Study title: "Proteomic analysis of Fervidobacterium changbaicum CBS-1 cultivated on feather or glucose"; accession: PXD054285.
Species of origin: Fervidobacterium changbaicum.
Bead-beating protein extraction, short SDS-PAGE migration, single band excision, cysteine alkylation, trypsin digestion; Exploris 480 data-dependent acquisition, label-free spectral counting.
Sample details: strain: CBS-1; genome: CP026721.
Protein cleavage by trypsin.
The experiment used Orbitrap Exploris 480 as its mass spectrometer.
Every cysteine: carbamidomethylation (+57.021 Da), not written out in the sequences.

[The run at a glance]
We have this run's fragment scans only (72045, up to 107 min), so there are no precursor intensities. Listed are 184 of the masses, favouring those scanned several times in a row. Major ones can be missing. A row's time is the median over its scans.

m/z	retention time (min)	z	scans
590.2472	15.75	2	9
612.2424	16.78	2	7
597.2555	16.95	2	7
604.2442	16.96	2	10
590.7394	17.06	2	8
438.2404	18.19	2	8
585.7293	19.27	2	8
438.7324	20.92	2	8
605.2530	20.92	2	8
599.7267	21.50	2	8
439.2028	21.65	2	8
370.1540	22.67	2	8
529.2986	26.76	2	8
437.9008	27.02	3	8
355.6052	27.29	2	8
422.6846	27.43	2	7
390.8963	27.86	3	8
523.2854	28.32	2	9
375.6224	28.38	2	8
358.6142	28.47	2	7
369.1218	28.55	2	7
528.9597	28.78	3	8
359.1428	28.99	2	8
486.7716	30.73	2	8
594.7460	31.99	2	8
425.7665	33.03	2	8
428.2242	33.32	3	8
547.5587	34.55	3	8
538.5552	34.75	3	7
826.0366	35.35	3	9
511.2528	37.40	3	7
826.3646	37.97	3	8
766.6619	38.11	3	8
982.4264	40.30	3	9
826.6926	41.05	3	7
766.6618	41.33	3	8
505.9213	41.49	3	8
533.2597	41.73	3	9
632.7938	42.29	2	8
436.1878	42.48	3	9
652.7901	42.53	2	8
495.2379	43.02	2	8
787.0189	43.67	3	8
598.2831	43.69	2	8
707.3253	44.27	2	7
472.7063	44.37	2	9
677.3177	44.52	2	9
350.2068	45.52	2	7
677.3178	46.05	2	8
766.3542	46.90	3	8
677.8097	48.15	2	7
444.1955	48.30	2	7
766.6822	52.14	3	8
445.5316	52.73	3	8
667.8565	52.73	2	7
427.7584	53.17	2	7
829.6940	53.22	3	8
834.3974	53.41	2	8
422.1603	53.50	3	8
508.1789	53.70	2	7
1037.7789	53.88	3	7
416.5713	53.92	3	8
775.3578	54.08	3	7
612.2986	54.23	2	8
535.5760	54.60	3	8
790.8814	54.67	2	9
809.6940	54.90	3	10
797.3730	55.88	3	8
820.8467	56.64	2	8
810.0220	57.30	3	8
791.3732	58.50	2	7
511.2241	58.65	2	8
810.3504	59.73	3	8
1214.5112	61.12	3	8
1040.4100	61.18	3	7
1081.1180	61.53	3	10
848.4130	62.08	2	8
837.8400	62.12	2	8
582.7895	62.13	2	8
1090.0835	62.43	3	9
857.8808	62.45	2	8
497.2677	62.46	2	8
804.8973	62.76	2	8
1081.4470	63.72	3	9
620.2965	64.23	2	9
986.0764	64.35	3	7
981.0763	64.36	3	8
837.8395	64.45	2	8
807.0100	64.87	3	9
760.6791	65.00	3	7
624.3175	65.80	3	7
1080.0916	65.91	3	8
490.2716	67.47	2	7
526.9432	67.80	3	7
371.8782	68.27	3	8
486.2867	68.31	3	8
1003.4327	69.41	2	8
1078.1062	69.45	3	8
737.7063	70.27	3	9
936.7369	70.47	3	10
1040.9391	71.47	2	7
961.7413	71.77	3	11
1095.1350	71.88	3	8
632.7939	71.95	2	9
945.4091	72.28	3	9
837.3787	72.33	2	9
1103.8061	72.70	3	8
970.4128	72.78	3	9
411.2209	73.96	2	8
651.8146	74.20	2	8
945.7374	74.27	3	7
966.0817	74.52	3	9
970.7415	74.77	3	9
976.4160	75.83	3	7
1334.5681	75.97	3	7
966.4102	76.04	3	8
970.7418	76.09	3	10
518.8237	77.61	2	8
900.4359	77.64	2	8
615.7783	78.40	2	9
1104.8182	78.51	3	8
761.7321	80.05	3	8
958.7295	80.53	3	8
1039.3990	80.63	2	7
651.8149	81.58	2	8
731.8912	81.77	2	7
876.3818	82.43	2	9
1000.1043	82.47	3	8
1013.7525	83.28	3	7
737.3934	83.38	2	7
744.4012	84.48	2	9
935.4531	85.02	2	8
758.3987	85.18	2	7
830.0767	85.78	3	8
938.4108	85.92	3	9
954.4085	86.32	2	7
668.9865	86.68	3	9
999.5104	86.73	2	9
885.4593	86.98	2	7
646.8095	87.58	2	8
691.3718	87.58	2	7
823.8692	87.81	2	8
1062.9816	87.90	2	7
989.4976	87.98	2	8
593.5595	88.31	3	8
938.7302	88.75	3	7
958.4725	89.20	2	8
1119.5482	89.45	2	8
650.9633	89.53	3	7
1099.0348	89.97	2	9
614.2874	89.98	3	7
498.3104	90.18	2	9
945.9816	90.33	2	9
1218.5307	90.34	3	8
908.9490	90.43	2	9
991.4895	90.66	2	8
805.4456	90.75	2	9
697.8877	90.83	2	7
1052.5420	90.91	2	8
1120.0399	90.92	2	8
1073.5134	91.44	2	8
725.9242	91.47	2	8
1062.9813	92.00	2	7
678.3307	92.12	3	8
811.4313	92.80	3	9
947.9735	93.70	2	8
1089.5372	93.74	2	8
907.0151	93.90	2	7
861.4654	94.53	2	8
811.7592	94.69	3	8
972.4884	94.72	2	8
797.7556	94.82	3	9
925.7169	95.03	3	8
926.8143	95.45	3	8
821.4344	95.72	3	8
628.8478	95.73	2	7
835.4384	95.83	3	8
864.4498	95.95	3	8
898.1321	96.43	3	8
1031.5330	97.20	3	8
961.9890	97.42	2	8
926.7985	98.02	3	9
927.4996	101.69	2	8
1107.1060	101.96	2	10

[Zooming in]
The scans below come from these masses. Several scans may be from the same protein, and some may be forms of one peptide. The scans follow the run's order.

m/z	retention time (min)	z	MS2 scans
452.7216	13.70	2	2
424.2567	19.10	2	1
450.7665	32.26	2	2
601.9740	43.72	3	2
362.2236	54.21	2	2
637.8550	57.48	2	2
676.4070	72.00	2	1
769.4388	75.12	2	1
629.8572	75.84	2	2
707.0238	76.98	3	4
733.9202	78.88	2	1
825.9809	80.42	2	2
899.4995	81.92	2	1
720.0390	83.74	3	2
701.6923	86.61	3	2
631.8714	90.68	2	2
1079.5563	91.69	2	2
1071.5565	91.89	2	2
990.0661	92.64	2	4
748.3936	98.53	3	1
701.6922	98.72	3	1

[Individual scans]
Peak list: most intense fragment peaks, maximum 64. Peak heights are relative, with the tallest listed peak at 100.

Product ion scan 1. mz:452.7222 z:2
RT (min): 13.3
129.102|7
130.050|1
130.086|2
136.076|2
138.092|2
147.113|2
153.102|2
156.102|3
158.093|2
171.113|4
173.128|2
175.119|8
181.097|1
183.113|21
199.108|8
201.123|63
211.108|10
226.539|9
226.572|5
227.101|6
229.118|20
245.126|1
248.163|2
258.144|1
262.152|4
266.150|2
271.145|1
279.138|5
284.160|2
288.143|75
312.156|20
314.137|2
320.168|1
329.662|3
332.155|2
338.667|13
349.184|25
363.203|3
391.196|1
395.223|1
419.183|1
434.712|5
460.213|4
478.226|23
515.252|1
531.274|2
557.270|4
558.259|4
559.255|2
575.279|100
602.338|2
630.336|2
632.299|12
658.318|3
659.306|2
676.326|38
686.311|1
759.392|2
Proposed sequence: EVTPESSR (high)
Ions assigned: 175.119 y1+ | 262.152 y2+ | 349.184 y3+ | 478.226 y4+ | 575.279 y5+ | 288.143 y5++ | 676.326 y6+ | 338.667 y6++ | 229.118 b2+ | 158.093 y1-NH3+ | 245.126 y2-NH3+ | 332.155 y3-NH3+ | 460.213 y4-H2O+ | 557.270 y5-H2O+ | 279.138 y5-H2O++ | 658.318 y6-H2O+ | 659.306 y6-NH3+ | 329.662 y6-H2O++ | 211.108 b2-H2O+ | 312.156 b3-H2O+ | 201.123 a2+ | 171.113 int(TP-CO) | 181.097 int(TP-H2O) | 199.108 int(TP) | 227.101 int(PE) | 314.137 int(PES)

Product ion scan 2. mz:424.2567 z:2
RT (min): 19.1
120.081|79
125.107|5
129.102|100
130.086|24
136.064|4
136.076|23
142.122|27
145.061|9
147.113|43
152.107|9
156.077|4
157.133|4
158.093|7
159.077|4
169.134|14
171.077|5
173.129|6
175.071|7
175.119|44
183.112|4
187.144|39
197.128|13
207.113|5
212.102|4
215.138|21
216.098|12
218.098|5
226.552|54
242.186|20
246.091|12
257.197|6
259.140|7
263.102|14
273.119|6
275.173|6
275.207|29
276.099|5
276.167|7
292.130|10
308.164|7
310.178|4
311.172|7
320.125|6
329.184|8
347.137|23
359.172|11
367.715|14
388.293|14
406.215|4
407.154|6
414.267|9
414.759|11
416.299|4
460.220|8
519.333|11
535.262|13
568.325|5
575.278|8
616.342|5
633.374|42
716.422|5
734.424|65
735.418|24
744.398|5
Proposed sequence: LTNMLKK (high)
Ions assigned: 147.113 y1+ | 275.207 y2+ | 388.293 y3+ | 519.333 y4+ | 633.374 y5+ | 734.424 y6+ | 367.715 y6++ | 215.138 b2+ | 329.184 b3+ | 460.220 b4+ | 129.102 y1-H2O+ | 130.086 y1-NH3+ | 257.197 y2-H2O+ | 616.342 y5-NH3+ | 716.422 y6-H2O+ | 197.128 b2-H2O+ | 311.172 b3-H2O+ | 187.144 a2+ | 347.137 int(TNM) | 359.172 int(NML)

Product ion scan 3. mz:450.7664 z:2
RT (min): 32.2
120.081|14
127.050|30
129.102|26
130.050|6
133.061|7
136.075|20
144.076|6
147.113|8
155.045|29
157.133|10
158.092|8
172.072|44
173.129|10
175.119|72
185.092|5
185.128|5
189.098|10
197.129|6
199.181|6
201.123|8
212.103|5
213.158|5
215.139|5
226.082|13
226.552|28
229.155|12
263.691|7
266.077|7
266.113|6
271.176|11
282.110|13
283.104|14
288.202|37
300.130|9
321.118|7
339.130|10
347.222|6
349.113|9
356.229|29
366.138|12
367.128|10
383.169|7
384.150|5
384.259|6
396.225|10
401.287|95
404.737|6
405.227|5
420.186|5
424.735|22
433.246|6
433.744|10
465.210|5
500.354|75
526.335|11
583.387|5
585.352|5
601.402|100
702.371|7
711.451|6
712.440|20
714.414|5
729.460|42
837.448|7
Proposed sequence: GNQTVLLR (high)
Ions assigned: 175.119 y1+ | 288.202 y2+ | 401.287 y3+ | 500.354 y4+ | 601.402 y5+ | 729.460 y6+ | 172.072 b2+ | 300.130 b3+ | 158.092 y1-NH3+ | 271.176 y2-NH3+ | 384.259 y3-NH3+ | 583.387 y5-H2O+ | 711.451 y6-H2O+ | 712.440 y6-NH3+ | 356.229 y6-H2O++ | 155.045 b2-NH3+ | 283.104 b3-NH3+ | 383.169 b4-H2O+ | 384.150 b4-NH3+ | 144.076 a2+ | 173.129 int(TV-CO) | 201.123 int(TV) | 213.158 int(VL)

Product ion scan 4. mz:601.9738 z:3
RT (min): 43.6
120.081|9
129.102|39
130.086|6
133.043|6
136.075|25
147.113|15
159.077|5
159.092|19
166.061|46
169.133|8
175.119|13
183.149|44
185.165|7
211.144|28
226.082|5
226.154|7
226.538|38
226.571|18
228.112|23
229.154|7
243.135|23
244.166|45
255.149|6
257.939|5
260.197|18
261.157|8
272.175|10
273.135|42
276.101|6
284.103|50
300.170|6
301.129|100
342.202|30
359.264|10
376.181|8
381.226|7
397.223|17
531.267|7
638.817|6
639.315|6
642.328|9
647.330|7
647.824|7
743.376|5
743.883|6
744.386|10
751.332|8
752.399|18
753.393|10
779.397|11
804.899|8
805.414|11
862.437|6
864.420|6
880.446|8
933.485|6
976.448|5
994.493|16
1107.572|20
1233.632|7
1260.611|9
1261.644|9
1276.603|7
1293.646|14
Proposed sequence: YHPIWLNTHFNHPK (low); or YHPIWINTHFNHPK (low)
Ions assigned, assuming the first: 147.113 y1+ | 244.166 y2+ | 381.226 y3+ | 779.397 y6+ | 880.446 y7+ | 994.493 y8+ | 1107.572 y9+ | 1293.646 y10+ | 647.330 y10++ | 752.399 y12++ | 301.129 b2+ | 129.102 y1-H2O+ | 130.086 y1-NH3+ | 226.154 y2-H2O+ | 862.437 y7-H2O+ | 638.817 y10-NH3++ | 743.883 y12-NH3++ | 273.135 a2+ | 397.223 int(PIW) | 120.081 Imm-F | 136.075 Imm-Y | 159.092 Imm-W | 639.315 y10-NH3++ 13C | 744.386 y12-NH3++ 13C

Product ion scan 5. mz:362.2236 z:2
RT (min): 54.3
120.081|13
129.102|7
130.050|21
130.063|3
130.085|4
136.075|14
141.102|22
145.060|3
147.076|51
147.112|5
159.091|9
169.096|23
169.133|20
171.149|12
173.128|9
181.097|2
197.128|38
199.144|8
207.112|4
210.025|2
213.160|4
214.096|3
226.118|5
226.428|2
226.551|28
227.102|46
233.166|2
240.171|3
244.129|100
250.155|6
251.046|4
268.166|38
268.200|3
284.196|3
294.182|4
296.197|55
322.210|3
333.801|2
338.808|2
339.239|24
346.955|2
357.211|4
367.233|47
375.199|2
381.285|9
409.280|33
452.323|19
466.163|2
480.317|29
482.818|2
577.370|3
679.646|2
Proposed sequence: APVVLPQ (fairly high)
Ions assigned: 147.076 y1+ | 244.129 y2+ | 357.211 y3+ | 169.096 b2+ | 268.166 b3+ | 367.233 b4+ | 480.317 b5+ | 577.370 b6+ | 130.050 y1-NH3+ | 226.118 y2-H2O+ | 227.102 y2-NH3+ | 250.155 b3-H2O+ | 141.102 a2+ | 240.171 a3+ | 339.239 a4+ | 452.323 a5+ | 169.133 int(PV-CO) | 171.149 int(VV-CO) | 197.128 int(PV) | 199.144 int(VV) | 213.160 int(VL) | 296.197 int(PVV) | 409.280 int(PVVL)

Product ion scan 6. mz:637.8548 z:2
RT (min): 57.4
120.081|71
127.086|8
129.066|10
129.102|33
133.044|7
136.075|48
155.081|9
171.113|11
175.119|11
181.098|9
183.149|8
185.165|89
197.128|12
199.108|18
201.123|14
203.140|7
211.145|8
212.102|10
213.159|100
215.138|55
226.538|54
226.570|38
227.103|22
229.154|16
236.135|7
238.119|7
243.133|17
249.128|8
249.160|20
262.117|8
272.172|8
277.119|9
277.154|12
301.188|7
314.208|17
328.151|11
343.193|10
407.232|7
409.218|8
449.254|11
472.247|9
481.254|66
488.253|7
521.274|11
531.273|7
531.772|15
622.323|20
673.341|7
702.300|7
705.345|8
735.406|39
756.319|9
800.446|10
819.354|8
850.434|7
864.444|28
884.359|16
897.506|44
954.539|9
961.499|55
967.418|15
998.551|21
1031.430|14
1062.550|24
Proposed sequence: IVTPELTNM[Oxidation]LK (high)
Ions assigned: 407.232 y3+ | 521.274 y4+ | 622.323 y5+ | 735.406 y6+ | 864.444 y7+ | 961.499 y8+ | 481.254 y8++ | 1062.550 y9+ | 531.772 y9++ | 213.159 b2+ | 314.208 b3+ | 129.102 y1-H2O+ | 800.446 y7-CH4SO+ | 897.506 y8-CH4SO+ | 449.254 y8-CH4SO++ | 472.247 y8-H2O++ | 998.551 y9-CH4SO+ | 185.165 a2+ | 328.151 int(TPE)

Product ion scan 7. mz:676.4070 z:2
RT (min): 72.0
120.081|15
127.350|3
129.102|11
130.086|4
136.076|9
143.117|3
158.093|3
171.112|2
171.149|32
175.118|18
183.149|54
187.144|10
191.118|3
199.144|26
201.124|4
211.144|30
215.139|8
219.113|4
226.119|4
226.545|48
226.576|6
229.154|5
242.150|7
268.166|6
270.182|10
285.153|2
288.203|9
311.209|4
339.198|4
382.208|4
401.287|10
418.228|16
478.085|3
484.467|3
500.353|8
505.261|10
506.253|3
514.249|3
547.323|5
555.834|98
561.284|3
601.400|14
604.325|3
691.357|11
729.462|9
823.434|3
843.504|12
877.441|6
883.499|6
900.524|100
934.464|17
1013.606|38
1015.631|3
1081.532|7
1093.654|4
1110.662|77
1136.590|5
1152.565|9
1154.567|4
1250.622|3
Relative to scan 3, this peptide measures about 451.28 Da heavier. Recurring here: scan 3's y1+, y2+, y3+, y4+, y5+ and y6+.
Proposed sequence: AGIPLGNQTVLLR (high)
Ions assigned: 175.118 y1+ | 288.203 y2+ | 401.287 y3+ | 500.353 y4+ | 601.400 y5+ | 729.462 y6+ | 843.504 y7+ | 900.524 y8+ | 1013.606 y9+ | 1110.662 y10+ | 555.834 y10++ | 242.150 b3+ | 339.198 b4+ | 158.093 y1-NH3+ | 883.499 y8-NH3+ | 547.323 y10-NH3++ | 311.209 a4+ | 143.117 int(GI-CO) | 171.112 int(GI) | 183.149 int(IP-CO) | 201.124 int(TV) | 211.144 int(IP) | 268.166 int(GIP) | 285.153 int(LGN) | 382.208 int(PLGN)

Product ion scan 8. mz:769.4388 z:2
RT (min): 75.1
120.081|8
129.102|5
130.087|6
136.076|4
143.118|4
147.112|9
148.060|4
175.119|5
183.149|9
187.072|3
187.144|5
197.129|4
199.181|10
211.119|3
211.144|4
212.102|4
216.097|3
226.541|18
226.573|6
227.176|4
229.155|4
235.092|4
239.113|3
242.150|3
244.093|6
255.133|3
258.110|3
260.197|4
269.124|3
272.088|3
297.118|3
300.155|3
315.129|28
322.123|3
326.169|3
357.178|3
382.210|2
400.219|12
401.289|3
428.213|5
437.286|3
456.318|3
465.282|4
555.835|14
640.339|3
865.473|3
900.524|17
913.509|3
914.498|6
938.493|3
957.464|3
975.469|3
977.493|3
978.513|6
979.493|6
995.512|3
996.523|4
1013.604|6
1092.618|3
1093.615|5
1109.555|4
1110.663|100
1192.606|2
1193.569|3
Compared with scan 7, the neutral mass is about 186.06 Da heavier. The peaks in common include scan 7's y1+, y3+, y8+, y9+, y10+ and y10++. Shifted by that mass: that scan's b3+ to 428.213 (b5+ here).
Proposed sequence: ADAGIPLGNQTVLLR (high)
Ions assigned: 175.119 y1+ | 401.289 y3+ | 900.524 y8+ | 1013.604 y9+ | 1110.663 y10+ | 555.835 y10++ | 187.072 b2+ | 258.110 b3+ | 315.129 b4+ | 428.213 b5+ | 297.118 b4-H2O+ | 400.219 a5+ | 183.149 int(IP-CO) | 199.181 int(LL-CO) | 211.144 int(IP) | 227.176 int(LL) | 242.150 int(AGI) | 244.093 int(DAG) | 357.178 int(DAGI) | 382.210 int(PLGN)

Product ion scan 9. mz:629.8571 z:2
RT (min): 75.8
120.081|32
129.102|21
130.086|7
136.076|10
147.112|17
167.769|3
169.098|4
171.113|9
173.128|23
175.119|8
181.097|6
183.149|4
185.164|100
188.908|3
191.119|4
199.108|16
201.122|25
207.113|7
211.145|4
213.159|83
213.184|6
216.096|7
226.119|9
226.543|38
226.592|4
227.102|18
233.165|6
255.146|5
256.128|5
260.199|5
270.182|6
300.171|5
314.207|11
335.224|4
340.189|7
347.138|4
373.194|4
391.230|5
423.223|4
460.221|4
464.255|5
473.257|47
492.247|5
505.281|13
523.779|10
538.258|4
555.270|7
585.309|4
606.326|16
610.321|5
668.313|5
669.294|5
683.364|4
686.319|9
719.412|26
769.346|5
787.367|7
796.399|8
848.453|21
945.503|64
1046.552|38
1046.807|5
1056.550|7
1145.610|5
Against scan 6, the neutral mass is about 16.00 Da lighter. Shared peaks include that scan's b2+ and b3+. Shifted by that mass: that scan's y4+ to 505.281, y5+ to 606.326, y6+ to 719.412, y7+ to 848.453, y8+ to 945.503.
Proposed sequence: IVTPELTNMLK (high)
Ions assigned: 147.112 y1+ | 260.199 y2+ | 505.281 y4+ | 606.326 y5+ | 719.412 y6+ | 848.453 y7+ | 945.503 y8+ | 473.257 y8++ | 1046.552 y9+ | 523.779 y9++ | 1145.610 y10+ | 213.159 b2+ | 314.207 b3+ | 129.102 y1-H2O+ | 130.086 y1-NH3+ | 464.255 y8-H2O++ | 185.164 a2+ | 171.113 int(TP-CO) | 173.128 int(VT-CO) | 181.097 int(TP-H2O) | 199.108 int(TP) | 201.122 int(VT) | 216.096 int(TN) | 227.102 int(PE) | 340.189 int(PEL) | 347.138 int(TNM) | 460.221 int(LTNM) | 686.319 int(PELTNM)

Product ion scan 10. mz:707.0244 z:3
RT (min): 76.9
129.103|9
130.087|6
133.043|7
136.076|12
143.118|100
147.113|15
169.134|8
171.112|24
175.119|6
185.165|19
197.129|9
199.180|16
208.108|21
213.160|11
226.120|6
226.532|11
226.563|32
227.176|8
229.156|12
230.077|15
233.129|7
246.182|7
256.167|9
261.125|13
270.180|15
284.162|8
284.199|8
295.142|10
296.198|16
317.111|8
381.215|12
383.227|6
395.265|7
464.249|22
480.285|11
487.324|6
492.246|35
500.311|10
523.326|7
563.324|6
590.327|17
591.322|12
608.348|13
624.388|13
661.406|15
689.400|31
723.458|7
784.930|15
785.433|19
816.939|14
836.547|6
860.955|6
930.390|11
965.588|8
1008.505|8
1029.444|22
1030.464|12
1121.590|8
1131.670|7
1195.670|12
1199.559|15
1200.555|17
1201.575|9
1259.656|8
Proposed sequence: GINDSPYIM[Oxidation]M[Oxidation]ELVHQLVK (high)
Ions assigned: 147.113 y1+ | 246.182 y2+ | 487.324 y4+ | 624.388 y5+ | 723.458 y6+ | 836.547 y7+ | 965.588 y8+ | 1259.656 y10+ | 816.939 y13++ | 171.112 b2+ | 129.103 y1-H2O+ | 130.087 y1-NH3+ | 229.156 y2-NH3+ | 784.930 y13-CH4SO++ | 143.118 a2+ | 317.111 int(NDS) | 136.076 Imm-Y | 785.433 y13-CH4SO++ 13C

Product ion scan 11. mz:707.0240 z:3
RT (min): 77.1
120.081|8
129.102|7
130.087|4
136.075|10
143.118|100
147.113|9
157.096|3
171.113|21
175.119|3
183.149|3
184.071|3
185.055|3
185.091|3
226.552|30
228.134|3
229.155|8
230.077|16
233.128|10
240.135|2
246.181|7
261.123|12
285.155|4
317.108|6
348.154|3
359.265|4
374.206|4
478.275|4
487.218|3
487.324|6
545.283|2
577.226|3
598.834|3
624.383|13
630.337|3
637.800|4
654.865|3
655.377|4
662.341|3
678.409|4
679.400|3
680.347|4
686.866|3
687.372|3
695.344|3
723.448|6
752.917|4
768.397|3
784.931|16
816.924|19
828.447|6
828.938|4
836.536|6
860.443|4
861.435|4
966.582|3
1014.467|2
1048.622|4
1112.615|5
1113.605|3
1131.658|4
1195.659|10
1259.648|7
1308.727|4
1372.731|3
The same precursor as scan 10 and at about the same time. Shared peaks include scan 10's y1+, y2+, y4+, y5+, y6+, y7+, y10+ and y13++.
Proposed sequence: GINDSPYIM[Oxidation]M[Oxidation]ELVHQLVK (high)
Ions assigned: 147.113 y1+ | 246.181 y2+ | 359.265 y3+ | 487.324 y4+ | 624.383 y5+ | 723.448 y6+ | 836.536 y7+ | 1112.615 y9+ | 1259.648 y10+ | 1372.731 y11+ | 686.866 y11++ | 768.397 y12++ | 816.924 y13++ | 860.443 y14++ | 171.113 b2+ | 285.155 b3+ | 487.218 b5+ | 129.102 y1-H2O+ | 130.087 y1-NH3+ | 229.155 y2-NH3+ | 1308.727 y11-CH4SO+ | 784.931 y13-CH4SO++ | 828.447 y14-CH4SO++ | 143.118 a2+ | 157.096 int(SP-CO) | 185.091 int(SP) | 228.134 int(IN) | 230.077 int(ND) | 233.128 int(PY-CO) | 261.123 int(PY) | 317.108 int(NDS) | 348.154 int(SPY) | 374.206 int(PYI) | 478.275 int(LVHQ) | 136.075 Imm-Y | 687.372 y11++ 13C

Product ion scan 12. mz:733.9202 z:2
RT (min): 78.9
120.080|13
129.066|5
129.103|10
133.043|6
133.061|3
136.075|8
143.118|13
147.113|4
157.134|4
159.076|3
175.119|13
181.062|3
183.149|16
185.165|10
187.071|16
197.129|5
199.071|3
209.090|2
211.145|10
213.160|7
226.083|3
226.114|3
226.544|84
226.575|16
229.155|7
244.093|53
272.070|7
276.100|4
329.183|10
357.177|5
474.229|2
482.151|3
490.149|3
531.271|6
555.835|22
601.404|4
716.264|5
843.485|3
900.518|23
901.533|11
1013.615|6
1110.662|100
Compared with scan 8, the neutral mass is about 71.04 Da lighter. The peaks in common include that scan's y1+, y8+, y9+, y10+ and y10++. Moved by the same mass: scan 8's b3+ to 187.071 (b2+ here), b4+ to 244.093 (b3+ here), b5+ to 357.177 (b4+ here).
Proposed sequence: DAGIPLGNQTVLLR (high)
Ions assigned: 175.119 y1+ | 601.404 y5+ | 900.518 y8+ | 1013.615 y9+ | 1110.662 y10+ | 555.835 y10++ | 187.071 b2+ | 244.093 b3+ | 357.177 b4+ | 226.083 b3-H2O+ | 159.076 a2+ | 329.183 a4+ | 129.066 int(AG) | 183.149 int(IP-CO) | 185.165 int(VL-CO) | 211.145 int(IP) | 213.160 int(VL)

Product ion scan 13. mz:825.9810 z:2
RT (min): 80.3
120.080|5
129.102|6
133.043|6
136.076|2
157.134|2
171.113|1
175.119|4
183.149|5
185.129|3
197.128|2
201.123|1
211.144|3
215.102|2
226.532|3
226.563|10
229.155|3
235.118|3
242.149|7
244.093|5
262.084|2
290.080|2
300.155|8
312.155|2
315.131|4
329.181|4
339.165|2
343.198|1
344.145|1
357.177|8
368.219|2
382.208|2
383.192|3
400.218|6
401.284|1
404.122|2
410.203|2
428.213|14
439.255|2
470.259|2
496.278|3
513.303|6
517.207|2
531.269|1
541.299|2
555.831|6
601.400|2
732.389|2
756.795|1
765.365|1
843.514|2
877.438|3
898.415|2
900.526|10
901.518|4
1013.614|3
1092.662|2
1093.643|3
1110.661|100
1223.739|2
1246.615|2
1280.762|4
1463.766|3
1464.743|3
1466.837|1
Against scan 8, the neutral mass is about 113.08 Da heavier. Shared peaks include scan 8's y1+, y3+, y8+, y9+, y10+ and y10++. Moved by the same mass: scan 8's b2+ to 300.155 (b3+ here), b4+ to 428.213 (b5+ here), b5+ to 541.299 (b6+ here).
Proposed sequence: LADAGIPLGNQTVLLR (high)
Ions assigned: 175.119 y1+ | 401.284 y3+ | 601.400 y5+ | 843.514 y7+ | 900.526 y8+ | 1013.614 y9+ | 1110.661 y10+ | 555.831 y10++ | 1223.739 y11+ | 1280.762 y12+ | 1466.837 y14+ | 185.129 b2+ | 300.155 b3+ | 428.213 b5+ | 541.299 b6+ | 1092.662 y10-H2O+ | 1093.643 y10-NH3+ | 410.203 b5-H2O+ | 157.134 a2+ | 400.218 a5+ | 513.303 a6+ | 171.113 int(GI) | 183.149 int(IP-CO) | 201.123 int(TV) | 211.144 int(IP) | 242.149 int(AGI) | 244.093 int(DAG) | 315.131 int(ADAG) | 329.181 int(QTV) | 357.177 int(DAGI) | 382.208 int(PLGN)

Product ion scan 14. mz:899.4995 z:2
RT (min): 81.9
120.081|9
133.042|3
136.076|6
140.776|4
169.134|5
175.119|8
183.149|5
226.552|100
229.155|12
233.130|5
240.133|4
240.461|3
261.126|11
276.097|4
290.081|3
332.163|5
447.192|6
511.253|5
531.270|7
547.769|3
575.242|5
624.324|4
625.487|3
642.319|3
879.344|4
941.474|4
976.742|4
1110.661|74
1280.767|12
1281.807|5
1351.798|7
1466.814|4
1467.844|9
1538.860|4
Against scan 13, this peptide measures about 147.04 Da heavier. The peaks in common include scan 13's y1+, y10+, y12+ and y14+. Moved by the same mass: that scan's b2+ to 332.163 (b3+ here), b3+ to 447.192 (b4+ here), b5+ to 575.242 (b6+ here).
Proposed sequence: M[Oxidation]LADAGIPLGNQTVLLR (fairly high)
Ions assigned: 175.119 y1+ | 1110.661 y10+ | 1280.767 y12+ | 1351.798 y13+ | 1466.814 y14+ | 261.126 b2+ | 332.163 b3+ | 447.192 b4+ | 575.242 b6+ | 511.253 b6-CH4SO+ | 233.130 a2+

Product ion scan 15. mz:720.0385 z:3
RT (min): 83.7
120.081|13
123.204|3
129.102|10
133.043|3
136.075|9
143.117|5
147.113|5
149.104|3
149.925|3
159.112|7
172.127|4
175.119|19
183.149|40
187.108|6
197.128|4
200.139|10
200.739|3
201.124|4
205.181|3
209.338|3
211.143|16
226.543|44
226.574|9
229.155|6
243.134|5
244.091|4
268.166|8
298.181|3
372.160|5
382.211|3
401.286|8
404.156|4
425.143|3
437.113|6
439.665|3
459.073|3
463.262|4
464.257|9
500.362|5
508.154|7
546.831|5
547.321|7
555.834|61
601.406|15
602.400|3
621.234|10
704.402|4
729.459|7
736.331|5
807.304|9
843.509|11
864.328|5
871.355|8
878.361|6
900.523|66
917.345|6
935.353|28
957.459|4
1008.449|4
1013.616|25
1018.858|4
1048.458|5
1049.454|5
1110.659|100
Relative to scan 14, the neutral mass is about 360.11 Da heavier. Recurring here: that scan's y1+ and y10+. Moved by the same mass: scan 14's b2+ to 621.234 (b5+ here), b4+ to 807.304 (b7+ here), b6+ to 935.353 (b9+ here).
Proposed sequence: ACEM[Oxidation]LADAGIPLGNQTVLLR (high)
Ions assigned: 175.119 y1+ | 401.286 y3+ | 500.362 y4+ | 601.406 y5+ | 729.459 y6+ | 843.509 y7+ | 900.523 y8+ | 1013.616 y9+ | 1110.659 y10+ | 555.834 y10++ | 508.154 b4+ | 621.234 b5+ | 807.304 b7+ | 935.353 b9+ | 1048.458 b10+ | 546.831 y10-H2O++ | 547.321 y10-NH3++ | 871.355 b9-CH4SO+ | 917.345 b9-H2O+ | 183.149 int(IP-CO) | 201.124 int(TV) | 211.143 int(IP) | 244.091 int(DAG) | 268.166 int(GIP) | 382.211 int(PLGN) | 437.113 int(CEM[Oxidation]) | 133.043 Imm-C(cam) | 1049.454 b10+ 13C

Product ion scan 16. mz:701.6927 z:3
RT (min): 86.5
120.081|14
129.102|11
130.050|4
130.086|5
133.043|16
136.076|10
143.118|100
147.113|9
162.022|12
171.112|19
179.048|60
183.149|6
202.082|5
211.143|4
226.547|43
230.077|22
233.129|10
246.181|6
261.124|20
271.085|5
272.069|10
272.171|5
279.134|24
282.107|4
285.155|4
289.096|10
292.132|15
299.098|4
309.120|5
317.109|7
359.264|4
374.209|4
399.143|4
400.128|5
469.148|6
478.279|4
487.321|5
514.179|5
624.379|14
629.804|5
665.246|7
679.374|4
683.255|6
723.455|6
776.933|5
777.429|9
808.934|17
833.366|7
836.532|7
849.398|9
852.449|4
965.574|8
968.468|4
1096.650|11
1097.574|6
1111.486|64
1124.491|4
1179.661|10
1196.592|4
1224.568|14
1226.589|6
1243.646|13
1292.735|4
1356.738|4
Compared with scan 11, this peptide measures about 15.99 Da lighter. Shared peaks include that scan's b3+, y1+, y2+, y3+, y4+, y5+, y6+ and y7+. Moved by the same mass, divided by the ion's charge: scan 11's y10+ to 1243.646, y11+ to 1356.738, y13++ to 808.934, y14++ to 852.449.
Proposed sequence: GINDSPYIMM[Oxidation]ELVHQLVK (medium); or GINDSPYIM[Oxidation]MELVHQLVK (very low)
Ions assigned, assuming the first: 147.113 y1+ | 246.181 y2+ | 359.264 y3+ | 487.321 y4+ | 624.379 y5+ | 723.455 y6+ | 836.532 y7+ | 965.574 y8+ | 1243.646 y10+ | 1356.738 y11+ | 808.934 y13++ | 852.449 y14++ | 171.112 b2+ | 285.155 b3+ | 129.102 y1-H2O+ | 130.086 y1-NH3+ | 1292.735 y11-CH4SO+ | 776.933 y13-CH4SO++ | 143.118 a2+ | 299.098 int(NDS-H2O) | 317.109 int(NDS) | 374.209 int(PYI) | 478.279 int(LVHQ) | 136.076 Imm-Y | 777.429 y13-CH4SO++ 13C

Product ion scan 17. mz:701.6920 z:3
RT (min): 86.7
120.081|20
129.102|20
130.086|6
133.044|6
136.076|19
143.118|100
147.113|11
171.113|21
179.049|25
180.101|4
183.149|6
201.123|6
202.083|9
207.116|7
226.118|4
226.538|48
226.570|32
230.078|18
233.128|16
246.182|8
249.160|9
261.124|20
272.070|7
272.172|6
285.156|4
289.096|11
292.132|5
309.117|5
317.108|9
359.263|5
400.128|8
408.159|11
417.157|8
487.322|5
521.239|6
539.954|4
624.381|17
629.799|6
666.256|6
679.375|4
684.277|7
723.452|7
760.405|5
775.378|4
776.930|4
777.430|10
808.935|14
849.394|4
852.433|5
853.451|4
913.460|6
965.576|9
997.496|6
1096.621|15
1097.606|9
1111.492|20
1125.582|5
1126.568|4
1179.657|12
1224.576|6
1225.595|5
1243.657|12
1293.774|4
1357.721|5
Compared with scan 11, the neutral mass is about 16.00 Da lighter. Shared peaks include scan 11's b2+, b3+, y1+, y2+, y3+, y4+, y5+ and y6+. Moved by the same mass, divided by the ion's charge: that scan's y9+ to 1096.621, y10+ to 1243.657, y12++ to 760.405, y13++ to 808.935.
Proposed sequence: GINDSPYIM[Oxidation]MELVHQLVK (fairly high)
Ions assigned: 147.113 y1+ | 246.182 y2+ | 359.263 y3+ | 487.322 y4+ | 624.381 y5+ | 723.452 y6+ | 965.576 y8+ | 1096.621 y9+ | 1243.657 y10+ | 760.405 y12++ | 808.935 y13++ | 171.113 b2+ | 285.156 b3+ | 129.102 y1-H2O+ | 130.086 y1-NH3+ | 1179.657 y10-CH4SO+ | 776.930 y13-CH4SO++ | 143.118 a2+ | 317.108 int(NDS) | 521.239 int(PYIM[Oxidation]) | 136.076 Imm-Y

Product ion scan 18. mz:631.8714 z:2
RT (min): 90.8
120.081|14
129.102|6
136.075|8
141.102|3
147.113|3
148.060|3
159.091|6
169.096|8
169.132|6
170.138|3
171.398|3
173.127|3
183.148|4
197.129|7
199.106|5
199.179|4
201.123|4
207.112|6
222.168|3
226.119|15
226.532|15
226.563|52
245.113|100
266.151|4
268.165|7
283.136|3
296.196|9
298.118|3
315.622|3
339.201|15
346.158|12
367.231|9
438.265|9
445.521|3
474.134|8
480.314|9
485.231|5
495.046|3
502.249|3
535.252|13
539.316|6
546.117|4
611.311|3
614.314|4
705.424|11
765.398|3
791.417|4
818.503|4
Against scan 5, the neutral mass is about 539.30 Da heavier. Recurring here: scan 5's b2+, b3+, b4+ and b5+.
Proposed sequence: APVVLPQIVTPE (high)
Ions assigned: 148.060 y1+ | 245.113 y2+ | 346.158 y3+ | 169.096 b2+ | 268.165 b3+ | 367.231 b4+ | 480.314 b5+ | 705.424 b7+ | 818.503 b8+ | 141.102 a2+ | 296.196 int(PVV) | 339.201 int(LPQ) | 438.265 int(VLPQ) | 539.316 int(PQIVT)

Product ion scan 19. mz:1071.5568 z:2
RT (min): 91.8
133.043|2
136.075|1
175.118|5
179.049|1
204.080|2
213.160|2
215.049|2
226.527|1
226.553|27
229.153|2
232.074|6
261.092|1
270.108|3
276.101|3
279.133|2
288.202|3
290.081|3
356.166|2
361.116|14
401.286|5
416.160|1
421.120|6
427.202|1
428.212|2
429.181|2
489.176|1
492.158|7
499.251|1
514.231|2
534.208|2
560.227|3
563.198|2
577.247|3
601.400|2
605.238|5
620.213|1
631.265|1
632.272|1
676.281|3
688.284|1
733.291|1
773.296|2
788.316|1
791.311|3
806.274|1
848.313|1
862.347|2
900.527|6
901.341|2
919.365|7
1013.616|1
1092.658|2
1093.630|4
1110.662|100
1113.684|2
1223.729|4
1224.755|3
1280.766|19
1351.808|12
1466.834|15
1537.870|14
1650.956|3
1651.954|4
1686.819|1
Relative to scan 15, the neutral mass is about 15.99 Da lighter. Recurring here: that scan's y1+, y3+, y5+, y8+, y9+ and y10+. Moved by the same mass: that scan's b4+ to 492.158, b5+ to 605.238, b7+ to 791.311, b9+ to 919.365.
Proposed sequence: ACEMLADAGIPLGNQTVLLR (high)
Ions assigned: 175.118 y1+ | 288.202 y2+ | 401.286 y3+ | 601.400 y5+ | 900.527 y8+ | 1013.616 y9+ | 1110.662 y10+ | 1280.766 y12+ | 1351.808 y13+ | 1466.834 y14+ | 1537.870 y15+ | 1650.956 y16+ | 232.074 b2+ | 361.116 b3+ | 492.158 b4+ | 605.238 b5+ | 676.281 b6+ | 791.311 b7+ | 862.347 b8+ | 919.365 b9+ | 1092.658 y10-H2O+ | 1093.630 y10-NH3+ | 773.296 b7-H2O+ | 901.341 b9-H2O+ | 204.080 a2+ | 577.247 a5+ | 213.160 int(VL) | 261.092 int(EM) | 290.081 int(CE) | 421.120 int(CEM) | 534.208 int(CEML) | 133.043 Imm-C(cam) | 1651.954 y16+ 13C

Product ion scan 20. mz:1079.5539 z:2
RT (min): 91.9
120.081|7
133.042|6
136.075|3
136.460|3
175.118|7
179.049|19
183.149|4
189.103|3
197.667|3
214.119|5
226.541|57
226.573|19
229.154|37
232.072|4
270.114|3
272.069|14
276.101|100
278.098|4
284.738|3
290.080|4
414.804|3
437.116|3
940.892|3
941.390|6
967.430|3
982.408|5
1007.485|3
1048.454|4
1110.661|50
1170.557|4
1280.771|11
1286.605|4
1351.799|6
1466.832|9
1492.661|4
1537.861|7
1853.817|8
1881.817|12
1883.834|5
The same neutral mass as scan 15, at another charge, but 8 min later. The peaks in common include scan 15's b10+, y1+ and y10+.
Proposed sequence: ACEM[Oxidation]LADAGIPLGNQTVLLR (fairly high)
Ions assigned: 175.118 y1+ | 1110.661 y10+ | 1280.771 y12+ | 1351.799 y13+ | 1466.832 y14+ | 1537.861 y15+ | 232.072 b2+ | 1048.454 b10+ | 437.116 int(CEM[Oxidation]) | 133.042 Imm-C(cam)

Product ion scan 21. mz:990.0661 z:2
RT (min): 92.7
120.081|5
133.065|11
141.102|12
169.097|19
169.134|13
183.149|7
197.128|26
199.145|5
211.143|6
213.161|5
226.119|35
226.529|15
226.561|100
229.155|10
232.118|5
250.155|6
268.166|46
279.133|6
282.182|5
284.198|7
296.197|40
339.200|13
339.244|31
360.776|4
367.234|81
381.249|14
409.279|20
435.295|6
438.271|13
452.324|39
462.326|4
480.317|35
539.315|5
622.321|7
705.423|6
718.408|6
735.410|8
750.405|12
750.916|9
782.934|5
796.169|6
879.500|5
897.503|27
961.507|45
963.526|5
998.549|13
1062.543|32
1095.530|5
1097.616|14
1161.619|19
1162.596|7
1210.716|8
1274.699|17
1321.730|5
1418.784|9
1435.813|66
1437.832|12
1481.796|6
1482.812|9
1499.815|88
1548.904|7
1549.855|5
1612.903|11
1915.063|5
Against scan 6, this peptide measures about 704.42 Da heavier. Shared peaks include scan 6's y5+, y6+, y8+ and y9+.
Proposed sequence: APVVLPQIVTPELTNM[Oxidation]LK (high)
Ions assigned: 622.321 y5+ | 735.410 y6+ | 961.507 y8+ | 1062.543 y9+ | 1161.619 y10+ | 1274.699 y11+ | 1499.815 y13+ | 750.405 y13++ | 1612.903 y14+ | 169.097 b2+ | 268.166 b3+ | 367.234 b4+ | 480.317 b5+ | 705.423 b7+ | 998.549 y9-CH4SO+ | 1097.616 y10-CH4SO+ | 1435.813 y13-CH4SO+ | 1481.796 y13-H2O+ | 718.408 y13-CH4SO++ | 1548.904 y14-CH4SO+ | 897.503 y16-NH3++ | 250.155 b3-H2O+ | 141.102 a2+ | 452.324 a5+ | 169.134 int(PV-CO) | 183.149 int(LP-CO) | 197.128 int(PV) | 199.145 int(VV) | 211.143 int(LP) | 213.161 int(VL) | 226.119 int(PQ) | 296.197 int(PVV) | 339.200 int(LPQ) | 409.279 int(PVVL) | 438.271 int(VLPQ) | 539.315 int(PQIVT) | 1482.812 y13-H2O+ 13C

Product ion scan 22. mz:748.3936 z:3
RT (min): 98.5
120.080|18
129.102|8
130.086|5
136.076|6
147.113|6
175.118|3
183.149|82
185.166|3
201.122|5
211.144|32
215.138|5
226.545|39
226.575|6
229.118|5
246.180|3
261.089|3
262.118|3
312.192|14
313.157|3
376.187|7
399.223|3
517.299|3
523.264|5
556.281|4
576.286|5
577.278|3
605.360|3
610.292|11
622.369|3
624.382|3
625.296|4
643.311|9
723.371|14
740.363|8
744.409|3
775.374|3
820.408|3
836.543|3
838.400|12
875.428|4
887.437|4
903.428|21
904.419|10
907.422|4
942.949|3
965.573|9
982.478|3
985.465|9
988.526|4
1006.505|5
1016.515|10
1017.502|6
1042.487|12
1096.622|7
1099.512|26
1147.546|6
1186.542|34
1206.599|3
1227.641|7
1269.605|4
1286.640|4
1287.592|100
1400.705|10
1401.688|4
Compared with scan 10, this peptide measures about 124.11 Da heavier. Shared peaks include that scan's y1+, y2+, y5+, y7+ and y8+.
Proposed sequence: RGINDSPYIMMELVHQLVK (high)
Ions assigned: 147.113 y1+ | 246.180 y2+ | 624.382 y5+ | 836.543 y7+ | 965.573 y8+ | 1096.622 y9+ | 1227.641 y10+ | 556.281 b5+ | 643.311 b6+ | 740.363 b7+ | 903.428 b8+ | 1016.515 b9+ | 1147.546 b10+ | 942.949 b16++ | 129.102 y1-H2O+ | 130.086 y1-NH3+ | 1006.505 y17-H2O++ | 625.296 b6-H2O+ | 313.157 b6-H2O++ | 875.428 a8+ | 136.076 Imm-Y

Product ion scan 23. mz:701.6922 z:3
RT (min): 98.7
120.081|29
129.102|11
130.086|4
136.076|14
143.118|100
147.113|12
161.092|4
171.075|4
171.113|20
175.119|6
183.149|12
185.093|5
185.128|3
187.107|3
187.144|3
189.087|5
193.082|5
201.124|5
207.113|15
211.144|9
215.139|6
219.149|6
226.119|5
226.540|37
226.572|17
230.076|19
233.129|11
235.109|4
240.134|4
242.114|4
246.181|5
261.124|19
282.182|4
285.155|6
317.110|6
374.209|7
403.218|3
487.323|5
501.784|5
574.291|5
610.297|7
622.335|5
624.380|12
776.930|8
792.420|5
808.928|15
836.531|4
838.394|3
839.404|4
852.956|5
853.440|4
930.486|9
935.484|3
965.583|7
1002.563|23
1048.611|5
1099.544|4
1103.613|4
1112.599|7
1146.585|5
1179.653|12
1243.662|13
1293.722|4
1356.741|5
The same precursor as scan 17, but 12 min later. A modification may sit on another residue here, which would move the fragments between the two sites. Recurring here: that scan's b3+, y1+, y2+, y4+, y5+, y8+, y10+ and y13++.
Proposed sequence: GINDSPYIMM[Oxidation]ELVHQLVK (fairly high); or GINDSPYIM[Oxidation]MELVHQLVK (very low)
Ions assigned, assuming the first: 147.113 y1+ | 246.181 y2+ | 487.323 y4+ | 624.380 y5+ | 836.531 y7+ | 965.583 y8+ | 1112.599 y9+ | 1243.662 y10+ | 622.335 y10++ | 1356.741 y11+ | 808.928 y13++ | 171.113 b2+ | 285.155 b3+ | 129.102 y1-H2O+ | 130.086 y1-NH3+ | 1048.611 y9-CH4SO+ | 1179.653 y10-CH4SO+ | 776.930 y13-CH4SO++ | 143.118 a2+ | 317.110 int(NDS) | 374.209 int(PYI) | 136.076 Imm-Y

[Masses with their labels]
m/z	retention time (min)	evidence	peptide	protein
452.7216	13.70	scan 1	EVTPESSR	ablA
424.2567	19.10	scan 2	LTNMLKK	ablA
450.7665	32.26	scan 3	GNQTVLLR	ablA
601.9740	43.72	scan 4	YHPIWLNTHFNHPK (I or L uncertain)	ablA
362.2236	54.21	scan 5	APVVLPQ	ablA
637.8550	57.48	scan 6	IVTPELTNM[Oxidation]LK	ablA
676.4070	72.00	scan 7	AGIPLGNQTVLLR	ablA
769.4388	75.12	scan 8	ADAGIPLGNQTVLLR	ablA
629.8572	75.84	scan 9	IVTPELTNMLK	ablA
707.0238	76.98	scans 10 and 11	GINDSPYIM[Oxidation]M[Oxidation]ELVHQLVK	ablA
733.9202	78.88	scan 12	DAGIPLGNQTVLLR	ablA
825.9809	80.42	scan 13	LADAGIPLGNQTVLLR	ablA
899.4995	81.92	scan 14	M[Oxidation]LADAGIPLGNQTVLLR	ablA
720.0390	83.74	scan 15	ACEM[Oxidation]LADAGIPLGNQTVLLR	ablA
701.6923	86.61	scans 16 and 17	GINDSPYIM[Oxidation]MELVHQLVK	ablA
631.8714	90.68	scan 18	APVVLPQIVTPE	ablA
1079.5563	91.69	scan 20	ACEM[Oxidation]LADAGIPLGNQTVLLR	ablA
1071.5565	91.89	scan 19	ACEMLADAGIPLGNQTVLLR	ablA
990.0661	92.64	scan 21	APVVLPQIVTPELTNM[Oxidation]LK	ablA
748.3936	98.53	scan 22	RGINDSPYIMMELVHQLVK	ablA
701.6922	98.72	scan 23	GINDSPYIMM[Oxidation]ELVHQLVK (site uncertain)	ablA

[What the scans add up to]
- Scans 1, 2, 3, 4, 5, 6, 7, 8, 9, 10, 11, 12, 13, 14, 15, 16, 17, 18, 19, 20, 21, 22 and 23: 16 peptides of L-lysine 2,3-aminomutase (ablA, A0ABX5QU99). These scans cover residues 205-283 of its 427 residues.